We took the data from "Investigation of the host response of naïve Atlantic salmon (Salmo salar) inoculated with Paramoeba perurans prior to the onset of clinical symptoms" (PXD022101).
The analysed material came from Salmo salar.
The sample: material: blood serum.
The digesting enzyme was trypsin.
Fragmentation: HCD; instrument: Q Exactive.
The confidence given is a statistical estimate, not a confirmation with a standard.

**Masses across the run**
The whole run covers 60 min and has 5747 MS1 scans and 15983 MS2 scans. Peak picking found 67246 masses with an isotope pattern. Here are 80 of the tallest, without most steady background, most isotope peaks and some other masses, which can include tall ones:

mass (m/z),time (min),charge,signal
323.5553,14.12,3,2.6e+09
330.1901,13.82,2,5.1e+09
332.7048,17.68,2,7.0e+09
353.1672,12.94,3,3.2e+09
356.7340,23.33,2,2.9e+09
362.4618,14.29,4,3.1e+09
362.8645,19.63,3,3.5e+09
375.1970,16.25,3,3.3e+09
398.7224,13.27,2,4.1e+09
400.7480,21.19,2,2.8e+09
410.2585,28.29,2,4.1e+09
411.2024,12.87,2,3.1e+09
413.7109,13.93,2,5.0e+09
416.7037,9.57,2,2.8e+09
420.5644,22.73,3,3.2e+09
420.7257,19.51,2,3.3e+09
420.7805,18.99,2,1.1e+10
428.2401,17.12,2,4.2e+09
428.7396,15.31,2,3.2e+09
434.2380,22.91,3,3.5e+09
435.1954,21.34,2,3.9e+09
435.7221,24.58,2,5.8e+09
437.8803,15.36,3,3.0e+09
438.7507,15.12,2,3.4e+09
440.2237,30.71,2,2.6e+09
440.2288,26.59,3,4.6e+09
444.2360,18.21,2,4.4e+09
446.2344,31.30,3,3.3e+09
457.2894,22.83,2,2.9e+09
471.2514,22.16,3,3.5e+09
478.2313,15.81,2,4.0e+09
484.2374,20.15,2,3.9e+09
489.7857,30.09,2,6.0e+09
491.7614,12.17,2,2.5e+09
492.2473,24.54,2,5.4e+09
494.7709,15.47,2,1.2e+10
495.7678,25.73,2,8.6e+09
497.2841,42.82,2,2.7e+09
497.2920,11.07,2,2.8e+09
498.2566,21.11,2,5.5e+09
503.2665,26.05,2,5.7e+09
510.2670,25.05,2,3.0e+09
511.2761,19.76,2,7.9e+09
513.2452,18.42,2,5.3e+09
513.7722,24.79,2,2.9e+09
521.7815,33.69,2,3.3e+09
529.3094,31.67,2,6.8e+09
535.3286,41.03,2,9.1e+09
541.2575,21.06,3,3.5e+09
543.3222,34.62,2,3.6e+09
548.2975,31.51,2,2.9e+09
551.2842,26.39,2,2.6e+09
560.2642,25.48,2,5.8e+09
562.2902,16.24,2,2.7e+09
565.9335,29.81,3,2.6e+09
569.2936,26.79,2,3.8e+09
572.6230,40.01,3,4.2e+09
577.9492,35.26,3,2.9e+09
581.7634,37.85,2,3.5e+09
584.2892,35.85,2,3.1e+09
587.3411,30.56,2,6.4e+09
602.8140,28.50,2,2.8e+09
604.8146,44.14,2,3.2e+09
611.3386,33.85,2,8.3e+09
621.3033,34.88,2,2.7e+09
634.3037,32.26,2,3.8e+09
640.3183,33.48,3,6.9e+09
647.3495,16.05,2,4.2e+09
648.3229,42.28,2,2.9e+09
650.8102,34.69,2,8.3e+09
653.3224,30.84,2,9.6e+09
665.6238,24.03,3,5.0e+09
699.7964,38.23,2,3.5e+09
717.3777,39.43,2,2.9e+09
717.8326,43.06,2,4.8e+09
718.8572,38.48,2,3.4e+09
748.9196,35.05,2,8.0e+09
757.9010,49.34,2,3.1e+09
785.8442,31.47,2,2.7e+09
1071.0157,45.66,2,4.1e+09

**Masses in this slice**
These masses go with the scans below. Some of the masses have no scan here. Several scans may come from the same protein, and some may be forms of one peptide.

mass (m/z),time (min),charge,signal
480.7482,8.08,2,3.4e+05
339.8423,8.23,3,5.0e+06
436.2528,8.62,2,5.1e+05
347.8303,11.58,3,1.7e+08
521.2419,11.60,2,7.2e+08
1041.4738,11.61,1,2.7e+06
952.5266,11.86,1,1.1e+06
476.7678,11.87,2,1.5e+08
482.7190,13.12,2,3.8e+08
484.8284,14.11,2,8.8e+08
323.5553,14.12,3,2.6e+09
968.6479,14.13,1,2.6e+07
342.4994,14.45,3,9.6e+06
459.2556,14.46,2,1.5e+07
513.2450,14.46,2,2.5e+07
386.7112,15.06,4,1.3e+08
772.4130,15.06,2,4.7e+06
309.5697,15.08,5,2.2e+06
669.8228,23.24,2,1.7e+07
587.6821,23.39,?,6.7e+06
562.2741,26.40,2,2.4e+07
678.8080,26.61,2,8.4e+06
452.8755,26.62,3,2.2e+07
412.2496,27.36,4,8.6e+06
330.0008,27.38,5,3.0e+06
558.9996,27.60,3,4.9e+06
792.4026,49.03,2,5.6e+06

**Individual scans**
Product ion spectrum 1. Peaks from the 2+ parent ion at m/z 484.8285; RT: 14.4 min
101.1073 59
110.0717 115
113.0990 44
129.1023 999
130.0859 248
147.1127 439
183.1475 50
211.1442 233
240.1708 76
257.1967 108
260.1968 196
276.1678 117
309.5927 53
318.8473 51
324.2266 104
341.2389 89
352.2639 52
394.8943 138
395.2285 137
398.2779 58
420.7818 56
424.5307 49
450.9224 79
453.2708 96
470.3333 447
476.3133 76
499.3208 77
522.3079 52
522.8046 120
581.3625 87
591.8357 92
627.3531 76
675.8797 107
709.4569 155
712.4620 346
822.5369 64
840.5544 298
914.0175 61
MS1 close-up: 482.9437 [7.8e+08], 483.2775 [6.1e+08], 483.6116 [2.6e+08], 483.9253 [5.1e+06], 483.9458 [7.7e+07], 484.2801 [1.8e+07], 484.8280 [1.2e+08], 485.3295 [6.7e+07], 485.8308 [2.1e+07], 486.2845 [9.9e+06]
Sequence: KKLEPLIK
Posterior probability: 99%
Source protein: Apolipoprotein A-I isoform X1 (LOC100136573, A0A1S3NQ06)
Matched peaks:
* 101.1073 = a_1
* 129.1023 = y_1-H2O
* 130.0859 = y_1-NH3
* 147.1127 = y_1
* 183.1475 = int. PL-CO
* 211.1442 = int. PL
* 240.1708 = b_2-NH3
* 257.1967 = b_2
* 260.1968 = y_2
* 324.2266 = int. PLI
* 420.7818 = y_7^2+
* 453.2708 = int. LEPL
* 470.3333 = y_4
* 476.3133 = precursor-NH3^2+
* 499.3208 = b_4
* 581.3625 = y_5-H2O
* 709.4569 = b_6
* 712.4620 = y_6
* 822.5369 = b_7
* 840.5544 = y_7

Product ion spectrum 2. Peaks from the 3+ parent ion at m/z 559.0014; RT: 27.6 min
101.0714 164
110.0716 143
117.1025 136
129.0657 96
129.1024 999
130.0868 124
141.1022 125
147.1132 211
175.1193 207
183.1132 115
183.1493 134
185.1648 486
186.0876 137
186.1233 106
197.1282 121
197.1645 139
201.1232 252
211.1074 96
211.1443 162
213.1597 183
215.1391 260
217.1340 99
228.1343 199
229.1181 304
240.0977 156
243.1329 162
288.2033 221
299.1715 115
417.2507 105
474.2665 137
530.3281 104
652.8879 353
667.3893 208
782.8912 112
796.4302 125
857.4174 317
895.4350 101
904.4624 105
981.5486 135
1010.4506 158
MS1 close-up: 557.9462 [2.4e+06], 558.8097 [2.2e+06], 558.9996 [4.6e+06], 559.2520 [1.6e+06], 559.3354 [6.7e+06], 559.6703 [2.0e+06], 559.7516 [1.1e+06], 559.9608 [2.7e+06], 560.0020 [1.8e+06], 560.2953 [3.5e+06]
Sequence: KLEPLIK[Carbamidomethyl]EHIELR
Posterior probability: 75%
Source protein: Apolipoprotein A-I isoform X1 (LOC100136573, A0A1S3NQ06), if the peptide is right
Matched peaks:
* 110.0716 = imm H
* 175.1193 = y_1
* 288.2033 = y_2
* 417.2507 = y_3
* 530.3281 = y_4
* 652.8879 = y_10^2+
* 667.3893 = y_5
* 796.4302 = y_6
* 981.5486 = y_7

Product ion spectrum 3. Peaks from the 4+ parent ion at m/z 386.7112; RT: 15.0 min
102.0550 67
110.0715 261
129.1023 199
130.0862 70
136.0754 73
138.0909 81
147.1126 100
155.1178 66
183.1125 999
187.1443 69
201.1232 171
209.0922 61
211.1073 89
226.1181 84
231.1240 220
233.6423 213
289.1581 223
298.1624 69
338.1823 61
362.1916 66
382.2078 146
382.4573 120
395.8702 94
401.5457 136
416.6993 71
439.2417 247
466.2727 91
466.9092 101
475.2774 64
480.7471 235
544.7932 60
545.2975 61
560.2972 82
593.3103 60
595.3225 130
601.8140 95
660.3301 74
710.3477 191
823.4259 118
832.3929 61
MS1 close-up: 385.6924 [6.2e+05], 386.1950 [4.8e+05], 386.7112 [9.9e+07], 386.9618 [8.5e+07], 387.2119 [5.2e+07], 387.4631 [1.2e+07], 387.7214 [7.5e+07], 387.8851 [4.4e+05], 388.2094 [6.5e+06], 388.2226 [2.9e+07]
Sequence: EVLNKHIDEYRK
Posterior probability: 99%
Source protein: Apolipoprotein A-I isoform X1 (LOC100136573, A0A1S3NQ06)
Matched peaks:
* 102.0550 = a_1
* 110.0715 = imm H
* 129.1023 = y_1-H2O
* 130.0862 = y_1-NH3
* 136.0754 = imm Y
* 147.1126 = y_1
* 201.1232 = a_2
* 211.1073 = b_2-H2O
* 233.6423 = y_3^2+
* 289.1581 = y_4-H2O^2+
* 298.1624 = y_4^2+
* 382.2078 = precursor-H2O^4+
* 382.4573 = precursor-NH3^4+
* 401.5457 = y_9^3+
* 439.2417 = y_10^3+
* 466.2727 = y_3
* 480.7471 = y_7^2+
* 544.7932 = y_8^2+
* 545.2975 = y_8^2+ isotope
* 593.3103 = y_9-NH3^2+
* 595.3225 = y_4
* 601.8140 = y_9^2+
* 710.3477 = y_5
* 823.4259 = y_6

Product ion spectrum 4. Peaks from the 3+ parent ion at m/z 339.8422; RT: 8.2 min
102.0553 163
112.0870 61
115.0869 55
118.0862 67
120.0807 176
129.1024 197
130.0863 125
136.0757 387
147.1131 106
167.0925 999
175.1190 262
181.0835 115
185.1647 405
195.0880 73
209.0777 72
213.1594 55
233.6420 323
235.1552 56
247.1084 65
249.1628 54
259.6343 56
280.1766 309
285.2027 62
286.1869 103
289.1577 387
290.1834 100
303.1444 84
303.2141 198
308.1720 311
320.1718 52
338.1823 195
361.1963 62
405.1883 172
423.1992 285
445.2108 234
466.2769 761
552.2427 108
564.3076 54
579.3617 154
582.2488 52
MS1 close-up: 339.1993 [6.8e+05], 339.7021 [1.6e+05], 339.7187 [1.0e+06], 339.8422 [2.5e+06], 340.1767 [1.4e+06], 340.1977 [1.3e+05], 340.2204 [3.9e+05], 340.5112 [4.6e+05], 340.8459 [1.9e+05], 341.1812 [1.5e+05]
Compared with scan 3, this peptide measures about 526.31 Da lighter. The peaks in common include that scan's y_1, y_3 and y_3^2+.
Sequence: H[Carbamidomethyl]IDEYRK
Posterior probability: 60%
Runners-up: [Carbamidomethyl]-HIDEYRK - 30%
Source protein: Apolipoprotein A-I isoform X1 (LOC100136573, A0A1S3NQ06)
Matched peaks, assuming the first:
* 102.0553 = imm E
* 112.0870 = imm R-NH3
* 129.1024 = y_1-H2O
* 130.0863 = y_1-NH3
* 136.0757 = imm Y
* 147.1131 = y_1
* 167.0925 = a_1
* 233.6420 = y_3^2+
* 280.1766 = a_2
* 285.2027 = y_2-H2O
* 286.1869 = y_2-NH3
* 289.1577 = y_4-H2O^2+
* 303.2141 = y_2
* 308.1720 = b_2
* 320.1718 = int. YR
* 405.1883 = b_3-H2O
* 423.1992 = b_3
* 466.2769 = y_3
* 552.2427 = b_4

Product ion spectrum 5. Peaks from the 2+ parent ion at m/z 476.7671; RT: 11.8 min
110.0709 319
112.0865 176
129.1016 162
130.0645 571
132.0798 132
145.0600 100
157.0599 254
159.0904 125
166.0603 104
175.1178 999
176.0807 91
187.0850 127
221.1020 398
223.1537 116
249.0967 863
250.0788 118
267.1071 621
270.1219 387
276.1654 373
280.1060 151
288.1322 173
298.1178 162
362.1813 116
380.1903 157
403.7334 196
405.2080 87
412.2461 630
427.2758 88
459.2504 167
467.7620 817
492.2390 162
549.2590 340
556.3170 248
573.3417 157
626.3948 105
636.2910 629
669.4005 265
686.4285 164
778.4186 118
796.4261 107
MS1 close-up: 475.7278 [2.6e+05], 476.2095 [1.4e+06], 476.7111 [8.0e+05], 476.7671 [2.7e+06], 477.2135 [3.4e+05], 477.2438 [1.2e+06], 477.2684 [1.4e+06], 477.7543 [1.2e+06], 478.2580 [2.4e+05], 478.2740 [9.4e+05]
Sequence: EHIELRR
Posterior probability: 98%
Source protein: Apolipoprotein A-I isoform X1 (LOC100136573, A0A1S3NQ06)
Matched peaks:
* 110.0709 = imm H
* 112.0865 = imm R-NH3
* 175.1178 = y_1
* 249.0967 = b_2-H2O
* 267.1071 = b_2
* 362.1813 = b_3-H2O
* 380.1903 = b_3
* 403.7334 = y_6-NH3^2+
* 412.2461 = y_6^2+
* 427.2758 = y_3-NH3
* 467.7620 = precursor-H2O^2+
* 556.3170 = y_4-NH3
* 573.3417 = y_4
* 669.4005 = y_5-NH3
* 686.4285 = y_5
* 778.4186 = b_6

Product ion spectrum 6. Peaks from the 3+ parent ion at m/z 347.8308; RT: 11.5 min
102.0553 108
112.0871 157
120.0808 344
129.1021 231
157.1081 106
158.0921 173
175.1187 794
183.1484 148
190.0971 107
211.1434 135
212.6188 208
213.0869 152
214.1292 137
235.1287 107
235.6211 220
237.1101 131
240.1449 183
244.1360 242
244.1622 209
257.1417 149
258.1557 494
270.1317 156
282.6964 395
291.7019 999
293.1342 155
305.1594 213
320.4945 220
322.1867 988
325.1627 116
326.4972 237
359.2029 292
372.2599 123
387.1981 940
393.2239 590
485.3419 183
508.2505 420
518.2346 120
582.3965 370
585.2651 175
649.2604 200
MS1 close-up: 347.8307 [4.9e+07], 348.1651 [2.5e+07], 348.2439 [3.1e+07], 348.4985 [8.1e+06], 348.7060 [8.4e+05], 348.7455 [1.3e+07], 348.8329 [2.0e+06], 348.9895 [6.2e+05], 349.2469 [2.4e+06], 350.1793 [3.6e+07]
Sequence: RTEM[Oxidation]DAFR
Posterior probability: 99%
Source protein: Apolipoprotein A-I isoform X1 (LOC100136573, A0A1S3NQ06)
Matched peaks:
* 102.0553 = imm E
* 112.0871 = imm R-NH3
* 120.0808 = imm F
* 157.1081 = y_1-H2O
* 158.0921 = y_1-NH3
* 175.1187 = y_1
* 240.1449 = b_2-H2O
* 258.1557 = b_2
* 305.1594 = y_2-NH3
* 322.1867 = y_2
* 326.4972 = precursor-CH4SO^3+
* 359.2029 = a_3
* 387.1981 = b_3
* 393.2239 = y_3
* 508.2505 = y_4
* 585.2651 = b_5-CH4SO
* 649.2604 = b_5

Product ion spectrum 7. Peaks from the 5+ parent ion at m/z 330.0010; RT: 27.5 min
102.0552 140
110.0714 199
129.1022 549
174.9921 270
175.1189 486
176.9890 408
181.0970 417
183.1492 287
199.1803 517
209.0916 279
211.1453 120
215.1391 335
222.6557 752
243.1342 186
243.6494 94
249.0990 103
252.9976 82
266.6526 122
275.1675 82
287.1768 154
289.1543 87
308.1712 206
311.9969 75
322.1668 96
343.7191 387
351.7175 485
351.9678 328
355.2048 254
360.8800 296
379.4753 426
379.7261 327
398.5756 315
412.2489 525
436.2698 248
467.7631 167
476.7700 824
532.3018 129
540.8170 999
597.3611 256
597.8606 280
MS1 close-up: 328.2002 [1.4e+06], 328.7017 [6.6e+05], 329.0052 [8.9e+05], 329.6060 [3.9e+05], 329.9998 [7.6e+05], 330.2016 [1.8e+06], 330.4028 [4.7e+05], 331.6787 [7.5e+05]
Sequence: LEPLIKEHIELRR
Posterior probability: 99%
Source protein: Apolipoprotein A-I isoform X1 (LOC100136573, A0A1S3NQ06)
Matched peaks:
* 102.0552 = imm E
* 110.0714 = imm H
* 175.1189 = y_1
* 183.1492 = int. PL-CO
* 211.1453 = int. PL
* 215.1391 = a_2
* 222.6557 = y_3^2+
* 243.1342 = b_2
* 275.1675 = y_6^3+
* 287.1768 = y_4^2+
* 343.7191 = y_5^2+
* 360.8800 = y_8^3+
* 398.5756 = y_9^3+
* 412.2489 = b_7^2+
* 436.2698 = y_10^3+
* 467.7631 = y_7-H2O^2+
* 476.7700 = y_7^2+
* 532.3018 = y_8-NH3^2+
* 540.8170 = y_8^2+
* 597.3611 = y_9^2+
* 597.8606 = y_9^2+ isotope

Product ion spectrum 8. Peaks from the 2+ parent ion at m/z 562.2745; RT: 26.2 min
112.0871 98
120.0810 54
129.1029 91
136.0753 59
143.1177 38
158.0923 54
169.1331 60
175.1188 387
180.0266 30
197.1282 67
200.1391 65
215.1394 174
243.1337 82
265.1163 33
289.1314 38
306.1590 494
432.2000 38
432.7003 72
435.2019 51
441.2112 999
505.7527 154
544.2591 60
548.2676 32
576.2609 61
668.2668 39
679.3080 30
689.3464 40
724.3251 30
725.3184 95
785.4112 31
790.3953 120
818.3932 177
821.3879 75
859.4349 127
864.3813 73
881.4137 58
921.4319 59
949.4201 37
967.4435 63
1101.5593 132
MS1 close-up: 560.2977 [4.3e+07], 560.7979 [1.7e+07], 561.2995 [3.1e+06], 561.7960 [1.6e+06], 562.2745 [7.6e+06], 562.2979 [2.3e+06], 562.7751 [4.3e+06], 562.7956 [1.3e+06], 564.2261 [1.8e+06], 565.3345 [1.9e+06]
Sequence: IEPVVEEMR and a sodium ion in place of a proton (+21.982 Da), position not fixed by the fragments
Posterior probability: 90%
Source protein: Apolipoprotein A-I isoform X1 (LOC100136573, A0A1S3NQ06)
Matched peaks:
* 112.0871 = imm R-NH3
* 158.0923 = y_1-NH3
* 169.1331 = int. PV-CO
* 175.1188 = y_1
* 197.1282 = int. PV
* 215.1394 = a_2
* 243.1337 = b_2
* 289.1314 = y_2-NH3
* 306.1590 = y_2
* 432.7003 = y_7-NH3^2+
* 435.2019 = y_3
* 441.2112 = y_7^2+
* 576.2609 = int. PVVE[Cation:Na]E
* 668.2668 = y_5-NH3
* 689.3464 = b_6
* 790.3953 = a_7
* 818.3932 = b_7
* 864.3813 = y_7-NH3
* 881.4137 = y_7

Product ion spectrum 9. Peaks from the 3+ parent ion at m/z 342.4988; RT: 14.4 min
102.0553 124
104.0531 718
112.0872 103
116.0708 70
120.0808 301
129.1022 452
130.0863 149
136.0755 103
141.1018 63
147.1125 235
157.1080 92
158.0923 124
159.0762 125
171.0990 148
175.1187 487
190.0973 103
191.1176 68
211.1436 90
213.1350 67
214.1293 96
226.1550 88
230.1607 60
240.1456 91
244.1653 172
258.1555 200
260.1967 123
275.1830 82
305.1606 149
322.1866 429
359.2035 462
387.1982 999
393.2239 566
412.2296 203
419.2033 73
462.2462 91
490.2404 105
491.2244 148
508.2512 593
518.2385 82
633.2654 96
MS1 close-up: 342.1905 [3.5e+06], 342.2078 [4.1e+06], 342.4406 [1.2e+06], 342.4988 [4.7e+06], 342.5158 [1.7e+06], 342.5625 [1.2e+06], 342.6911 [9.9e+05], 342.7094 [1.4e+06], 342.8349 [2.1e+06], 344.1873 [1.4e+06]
Compared with scan 6, the neutral mass is about 16.00 Da lighter. Recurring here: scan 6's b_2, b_3, y_1, y_2, y_3 and y_4. Moved by the same mass: scan 6's b_5 to 633.2654.
Sequence: RTEMDAFR
Posterior probability: 99%
Source protein: Apolipoprotein A-I isoform X1 (LOC100136573, A0A1S3NQ06)
Matched peaks:
* 102.0553 = imm E
* 104.0531 = imm M
* 112.0872 = imm R-NH3
* 120.0808 = imm F
* 157.1080 = y_1-H2O
* 158.0923 = y_1-NH3
* 175.1187 = y_1
* 230.1607 = a_2
* 240.1456 = b_2-H2O
* 258.1555 = b_2
* 305.1606 = y_2-NH3
* 322.1866 = y_2
* 359.2035 = a_3
* 387.1982 = b_3
* 393.2239 = y_3
* 490.2404 = y_4-H2O
* 491.2244 = y_4-NH3
* 508.2512 = y_4
* 518.2385 = b_4
* 633.2654 = b_5

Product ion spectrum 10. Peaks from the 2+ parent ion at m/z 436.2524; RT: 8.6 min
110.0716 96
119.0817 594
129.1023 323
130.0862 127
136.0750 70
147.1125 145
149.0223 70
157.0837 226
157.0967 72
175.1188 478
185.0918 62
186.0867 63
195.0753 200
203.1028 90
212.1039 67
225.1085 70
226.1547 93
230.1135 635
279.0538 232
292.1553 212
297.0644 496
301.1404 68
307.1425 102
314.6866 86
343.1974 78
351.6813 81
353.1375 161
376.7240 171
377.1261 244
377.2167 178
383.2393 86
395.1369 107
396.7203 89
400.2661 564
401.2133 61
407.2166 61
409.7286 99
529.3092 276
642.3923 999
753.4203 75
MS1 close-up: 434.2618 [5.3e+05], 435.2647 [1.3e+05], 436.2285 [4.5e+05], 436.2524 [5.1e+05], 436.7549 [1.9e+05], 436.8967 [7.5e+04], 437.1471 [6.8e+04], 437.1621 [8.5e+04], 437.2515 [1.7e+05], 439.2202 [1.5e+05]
Sequence: TQLEPKR
Posterior probability: 95%
Source protein: Apolipoprotein A-I isoform X1 (LOC100136573, A0A1S3NQ06)
Matched peaks:
* 175.1188 = y_1
* 212.1039 = b_2-H2O
* 226.1547 = int. PK
* 230.1135 = b_2
* 343.1974 = b_3
* 376.7240 = y_6-H2O^2+
* 377.2167 = y_6-NH3^2+
* 383.2393 = y_3-NH3
* 400.2661 = y_3
* 529.3092 = y_4
* 642.3923 = y_5
* 753.4203 = y_6-NH3

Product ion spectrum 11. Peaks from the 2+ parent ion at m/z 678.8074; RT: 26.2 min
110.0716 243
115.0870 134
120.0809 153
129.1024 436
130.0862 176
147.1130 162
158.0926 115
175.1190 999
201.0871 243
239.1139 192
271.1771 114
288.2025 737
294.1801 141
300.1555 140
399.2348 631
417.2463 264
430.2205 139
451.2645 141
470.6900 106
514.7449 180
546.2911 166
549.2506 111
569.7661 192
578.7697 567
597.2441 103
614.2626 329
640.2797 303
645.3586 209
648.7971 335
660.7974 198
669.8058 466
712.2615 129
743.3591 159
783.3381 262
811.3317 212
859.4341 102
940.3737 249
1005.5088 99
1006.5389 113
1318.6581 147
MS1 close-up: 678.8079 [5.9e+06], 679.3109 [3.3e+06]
Sequence: AEVMKDVEELR with a calcium ion in place of two protons (+37.947 Da) (unlocalised)
Posterior probability: 90%
Source protein: Apolipoprotein A-I isoform X1 (LOC100136573, A0A1S3NQ06)
Matched peaks:
* 158.0926 = y_1-NH3
* 175.1190 = y_1
* 201.0871 = b_2
* 271.1771 = y_2-NH3
* 288.2025 = y_2
* 300.1555 = b_3
* 399.2348 = y_3-H2O
* 417.2463 = y_3
* 470.6900 = b_8^2+
* 546.2911 = y_4
* 569.7661 = y_9-H2O^2+
* 578.7697 = y_9^2+
* 645.3586 = y_5
* 669.8058 = precursor-H2O^2+
* 712.2615 = b_6
* 783.3381 = a_7
* 811.3317 = b_7
* 940.3737 = b_8

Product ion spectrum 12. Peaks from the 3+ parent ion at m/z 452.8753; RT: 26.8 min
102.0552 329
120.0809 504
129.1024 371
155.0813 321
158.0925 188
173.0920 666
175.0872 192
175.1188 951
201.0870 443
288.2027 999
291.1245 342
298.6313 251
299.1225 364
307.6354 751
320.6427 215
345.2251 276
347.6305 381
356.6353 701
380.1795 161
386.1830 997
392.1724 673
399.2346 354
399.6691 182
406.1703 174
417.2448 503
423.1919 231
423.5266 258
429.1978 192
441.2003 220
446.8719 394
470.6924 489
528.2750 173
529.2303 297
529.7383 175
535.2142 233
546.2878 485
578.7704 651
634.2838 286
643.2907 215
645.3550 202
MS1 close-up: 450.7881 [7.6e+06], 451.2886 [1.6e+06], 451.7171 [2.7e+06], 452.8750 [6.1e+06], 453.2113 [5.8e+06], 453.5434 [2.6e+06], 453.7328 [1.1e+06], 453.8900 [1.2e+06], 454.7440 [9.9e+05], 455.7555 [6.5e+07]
The same neutral mass as scan 11, at another charge. The peaks in common include that scan's b_2, b_8^2+, y_1, y_2, y_3, y_4, y_5 and y_9^2+.
Sequence: AEVMKDVEELR with a calcium ion in place of two protons (+37.947 Da) (unlocalised)
Posterior probability: 90%
Source protein: Apolipoprotein A-I isoform X1 (LOC100136573, A0A1S3NQ06)
Matched peaks:
* 102.0552 = imm E
* 158.0925 = y_1-NH3
* 173.0920 = a_2
* 175.1188 = y_1
* 201.0870 = b_2
* 288.2027 = y_2
* 347.6305 = b_6-H2O^2+
* 356.6353 = b_6^2+
* 386.1830 = y_9^3+
* 399.2346 = y_3-H2O
* 399.6691 = y_6^2+
* 406.1703 = b_7^2+
* 417.2448 = y_3
* 429.1978 = y_10^3+
* 446.8719 = precursor-H2O^3+
* 470.6924 = b_8^2+
* 528.2750 = y_4-H2O
* 535.2142 = b_9^2+
* 546.2878 = y_4
* 578.7704 = y_9^2+
* 634.2838 = y_10-H2O^2+
* 643.2907 = y_10^2+
* 645.3550 = y_5

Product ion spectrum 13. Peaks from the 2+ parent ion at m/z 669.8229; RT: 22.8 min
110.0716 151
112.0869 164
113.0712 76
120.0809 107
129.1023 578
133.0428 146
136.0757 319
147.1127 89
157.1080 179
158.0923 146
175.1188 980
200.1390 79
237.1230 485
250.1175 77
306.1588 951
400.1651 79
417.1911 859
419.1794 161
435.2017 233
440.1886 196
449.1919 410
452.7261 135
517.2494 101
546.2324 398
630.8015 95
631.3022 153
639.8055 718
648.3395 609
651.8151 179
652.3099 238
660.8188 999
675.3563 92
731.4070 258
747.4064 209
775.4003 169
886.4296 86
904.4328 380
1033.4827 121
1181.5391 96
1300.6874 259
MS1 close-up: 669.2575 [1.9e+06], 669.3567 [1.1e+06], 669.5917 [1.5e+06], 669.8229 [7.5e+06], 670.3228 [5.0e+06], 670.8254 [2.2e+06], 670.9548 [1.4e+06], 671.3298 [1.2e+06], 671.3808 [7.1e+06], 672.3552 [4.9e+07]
Relative to scan 8, the neutral mass is about 215.10 Da heavier. Shared peaks include scan 8's y_1, y_2 and y_3. Shifted by that mass: scan 8's b_7 to 1033.4827 (b_9 here).
Sequence: AKIEPVVEEMR plus a calcium ion in place of two protons (+37.947 Da), site not determined
Posterior probability: 80%
Runners-up: KAIEPVVEEMR with a calcium ion in place of two protons (+37.947 Da) (unlocalised) - 5%
Source protein: Apolipoprotein A-I isoform X1 (LOC100136573, A0A1S3NQ06), if the peptide is right
Matched peaks, assuming the first:
* 112.0869 = imm R-NH3
* 157.1080 = y_1-H2O
* 158.0923 = y_1-NH3
* 175.1188 = y_1
* 200.1390 = b_2
* 306.1588 = y_2
* 417.1911 = y_3-H2O
* 435.2017 = y_3
* 452.7261 = b_8^2+
* 517.2494 = b_9^2+
* 546.2324 = y_4-H2O
* 660.8188 = precursor-H2O^2+
* 747.4064 = a_7
* 775.4003 = b_7
* 886.4296 = b_8-H2O
* 1033.4827 = b_9

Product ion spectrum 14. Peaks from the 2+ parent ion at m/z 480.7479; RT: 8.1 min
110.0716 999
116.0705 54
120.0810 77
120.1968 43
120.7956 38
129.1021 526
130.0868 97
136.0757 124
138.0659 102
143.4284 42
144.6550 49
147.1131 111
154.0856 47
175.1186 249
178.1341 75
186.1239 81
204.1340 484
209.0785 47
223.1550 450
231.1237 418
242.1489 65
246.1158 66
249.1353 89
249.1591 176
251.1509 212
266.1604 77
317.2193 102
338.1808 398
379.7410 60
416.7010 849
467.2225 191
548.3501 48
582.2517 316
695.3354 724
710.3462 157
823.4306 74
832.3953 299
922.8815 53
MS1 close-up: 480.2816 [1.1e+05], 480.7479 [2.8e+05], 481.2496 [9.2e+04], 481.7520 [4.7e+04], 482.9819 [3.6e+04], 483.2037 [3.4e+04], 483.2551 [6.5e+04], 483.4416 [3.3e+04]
Sequence: KHIDEYR
Posterior probability: 99%
Source protein: Apolipoprotein A-I isoform X1 (LOC100136573, A0A1S3NQ06)
Matched peaks:
* 110.0716 = imm H
* 136.0757 = imm Y
* 175.1186 = y_1
* 223.1550 = int. HI-CO
* 249.1353 = b_2-NH3
* 251.1509 = int. HI
* 266.1604 = b_2
* 338.1808 = y_2
* 416.7010 = y_6^2+
* 467.2225 = y_3
* 582.2517 = y_4
* 695.3354 = y_5
* 832.3953 = y_6

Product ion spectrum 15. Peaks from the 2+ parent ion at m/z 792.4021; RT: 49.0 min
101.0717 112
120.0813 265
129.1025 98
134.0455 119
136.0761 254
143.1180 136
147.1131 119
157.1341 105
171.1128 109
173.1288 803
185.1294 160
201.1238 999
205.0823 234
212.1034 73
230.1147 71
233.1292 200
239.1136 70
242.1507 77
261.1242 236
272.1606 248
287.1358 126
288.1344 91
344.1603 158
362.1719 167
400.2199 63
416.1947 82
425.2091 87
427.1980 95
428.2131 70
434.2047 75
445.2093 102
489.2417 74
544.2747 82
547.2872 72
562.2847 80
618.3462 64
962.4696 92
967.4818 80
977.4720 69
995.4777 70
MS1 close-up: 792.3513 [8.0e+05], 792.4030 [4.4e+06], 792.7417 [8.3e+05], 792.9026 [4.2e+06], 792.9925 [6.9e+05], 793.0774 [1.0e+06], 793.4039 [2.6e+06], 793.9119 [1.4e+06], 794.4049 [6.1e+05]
Sequence: SLAPYTTVFGTQLAD
Posterior probability: 35%
Source protein: Apolipoprotein A-I isoform X1 (LOC100136573, A0A1S3NQ06), if the peptide is right
Matched peaks:
* 101.0717 = imm Q
* 120.0813 = imm F
* 134.0455 = y_1
* 136.0761 = imm Y
* 157.1341 = int. LA-CO
* 173.1288 = a_2
* 185.1294 = int. LA
* 201.1238 = b_2
* 205.0823 = y_2
* 212.1034 = int. TQ-H2O
* 230.1147 = int. TQ
* 233.1292 = int. PY-CO
* 242.1507 = int. QL
* 261.1242 = int. PY
* 272.1606 = b_3
* 287.1358 = int. GTQ
* 344.1603 = int. PYT-H2O
* 362.1719 = int. PYT
* 400.2199 = int. GTQL
* 428.2131 = y_4-H2O
* 434.2047 = int. FGTQ
* 562.2847 = int. PYTTV

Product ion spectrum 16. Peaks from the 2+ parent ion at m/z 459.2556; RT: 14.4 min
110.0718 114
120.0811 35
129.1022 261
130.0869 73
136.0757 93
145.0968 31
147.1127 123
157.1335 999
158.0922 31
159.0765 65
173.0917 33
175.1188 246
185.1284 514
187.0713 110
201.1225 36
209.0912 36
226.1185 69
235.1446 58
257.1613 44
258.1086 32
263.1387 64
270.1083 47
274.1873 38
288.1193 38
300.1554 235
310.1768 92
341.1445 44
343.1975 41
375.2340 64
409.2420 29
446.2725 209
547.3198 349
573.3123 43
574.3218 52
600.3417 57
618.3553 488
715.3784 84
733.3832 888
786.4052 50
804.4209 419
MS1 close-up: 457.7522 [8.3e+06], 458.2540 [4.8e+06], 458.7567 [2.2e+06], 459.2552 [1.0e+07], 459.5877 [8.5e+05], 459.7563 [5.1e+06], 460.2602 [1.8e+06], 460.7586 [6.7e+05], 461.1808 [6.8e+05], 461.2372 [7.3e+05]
Sequence: LADATATVR
Posterior probability: 99%
Source protein: Apolipoprotein A-I isoform X1 (LOC100136573, A0A1S3NQ06)
Matched peaks:
* 145.0968 = int. AT-CO
* 157.1335 = a_2
* 158.0922 = y_1-NH3
* 159.0765 = int. AD-CO
* 173.0917 = int. AT
* 175.1188 = y_1
* 185.1284 = b_2
* 187.0713 = int. AD
* 201.1225 = int. TV
* 257.1613 = y_2-NH3
* 258.1086 = int. ADA
* 270.1083 = int. DAT-H2O
* 274.1873 = y_2
* 288.1193 = int. DAT
* 300.1554 = b_3
* 375.2340 = y_3
* 446.2725 = y_4
* 547.3198 = y_5
* 600.3417 = y_6-H2O
* 618.3553 = y_6
* 715.3784 = y_7-H2O
* 733.3832 = y_7
* 786.4052 = y_8-H2O
* 804.4209 = y_8

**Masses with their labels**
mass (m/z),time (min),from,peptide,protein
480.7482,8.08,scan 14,KHIDEYR,Apolipoprotein A-I isoform X1 (A0A1S3NQ06)
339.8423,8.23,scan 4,H[Carbamidomethyl]IDEYRK (site uncertain),Apolipoprotein A-I isoform X1 (A0A1S3NQ06)
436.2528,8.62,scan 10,TQLEPKR,Apolipoprotein A-I isoform X1 (A0A1S3NQ06)
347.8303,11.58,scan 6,RTEM[Oxidation]DAFR,Apolipoprotein A-I isoform X1 (A0A1S3NQ06)
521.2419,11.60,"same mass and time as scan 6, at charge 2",RTEM[Oxidation]DAFR,Apolipoprotein A-I isoform X1 (A0A1S3NQ06)
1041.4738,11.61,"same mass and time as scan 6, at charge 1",RTEM[Oxidation]DAFR,Apolipoprotein A-I isoform X1 (A0A1S3NQ06)
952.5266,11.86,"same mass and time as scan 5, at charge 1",EHIELRR,Apolipoprotein A-I isoform X1 (A0A1S3NQ06)
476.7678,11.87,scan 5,EHIELRR,Apolipoprotein A-I isoform X1 (A0A1S3NQ06)
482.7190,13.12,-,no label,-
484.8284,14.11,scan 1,KKLEPLIK,Apolipoprotein A-I isoform X1 (A0A1S3NQ06)
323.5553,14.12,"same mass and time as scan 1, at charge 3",KKLEPLIK,Apolipoprotein A-I isoform X1 (A0A1S3NQ06)
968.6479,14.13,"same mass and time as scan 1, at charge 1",KKLEPLIK,Apolipoprotein A-I isoform X1 (A0A1S3NQ06)
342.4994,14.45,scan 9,RTEMDAFR,Apolipoprotein A-I isoform X1 (A0A1S3NQ06)
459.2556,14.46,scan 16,LADATATVR,Apolipoprotein A-I isoform X1 (A0A1S3NQ06)
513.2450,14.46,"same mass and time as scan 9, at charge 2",RTEMDAFR,Apolipoprotein A-I isoform X1 (A0A1S3NQ06)
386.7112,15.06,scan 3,EVLNKHIDEYRK,Apolipoprotein A-I isoform X1 (A0A1S3NQ06)
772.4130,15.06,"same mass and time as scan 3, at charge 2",EVLNKHIDEYRK,Apolipoprotein A-I isoform X1 (A0A1S3NQ06)
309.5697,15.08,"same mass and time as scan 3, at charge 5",EVLNKHIDEYRK,Apolipoprotein A-I isoform X1 (A0A1S3NQ06)
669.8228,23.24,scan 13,"AKIEPVVEEMR plus a calcium ion in place of two protons (+37.947 Da), site not determined (uncertain)","Apolipoprotein A-I isoform X1 (A0A1S3NQ06), if the peptide is right"
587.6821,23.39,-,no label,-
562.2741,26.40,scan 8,IEPVVEEMR with a sodium ion in place of a proton (+21.982 Da); the site is not settled,Apolipoprotein A-I isoform X1 (A0A1S3NQ06)
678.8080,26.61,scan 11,"AEVMKDVEELR and a calcium ion in place of two protons (+37.947 Da), position not fixed by the fragments",Apolipoprotein A-I isoform X1 (A0A1S3NQ06)
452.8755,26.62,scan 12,"AEVMKDVEELR, carrying a calcium ion in place of two protons (+37.947 Da) at an undetermined site",Apolipoprotein A-I isoform X1 (A0A1S3NQ06)
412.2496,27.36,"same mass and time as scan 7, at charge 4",LEPLIKEHIELRR,Apolipoprotein A-I isoform X1 (A0A1S3NQ06)
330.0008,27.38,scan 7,LEPLIKEHIELRR,Apolipoprotein A-I isoform X1 (A0A1S3NQ06)
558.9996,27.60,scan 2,KLEPLIK[Carbamidomethyl]EHIELR (uncertain),"Apolipoprotein A-I isoform X1 (A0A1S3NQ06), if the peptide is right"
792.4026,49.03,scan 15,SLAPYTTVFGTQLAD (only a guess),"Apolipoprotein A-I isoform X1 (A0A1S3NQ06), if the peptide is right"

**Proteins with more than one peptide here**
- Scans 1, 3, 4, 5, 6, 7, 8, 9, 10, 11, 12, 14 and 16: 11 peptides of Apolipoprotein A-I isoform X1 (LOC100136573, A0A1S3NQ06). These scans cover residues 95-121, 126-158 and 161-169 of its 262 residues. Scans 2, 13 and 15 may belong here too.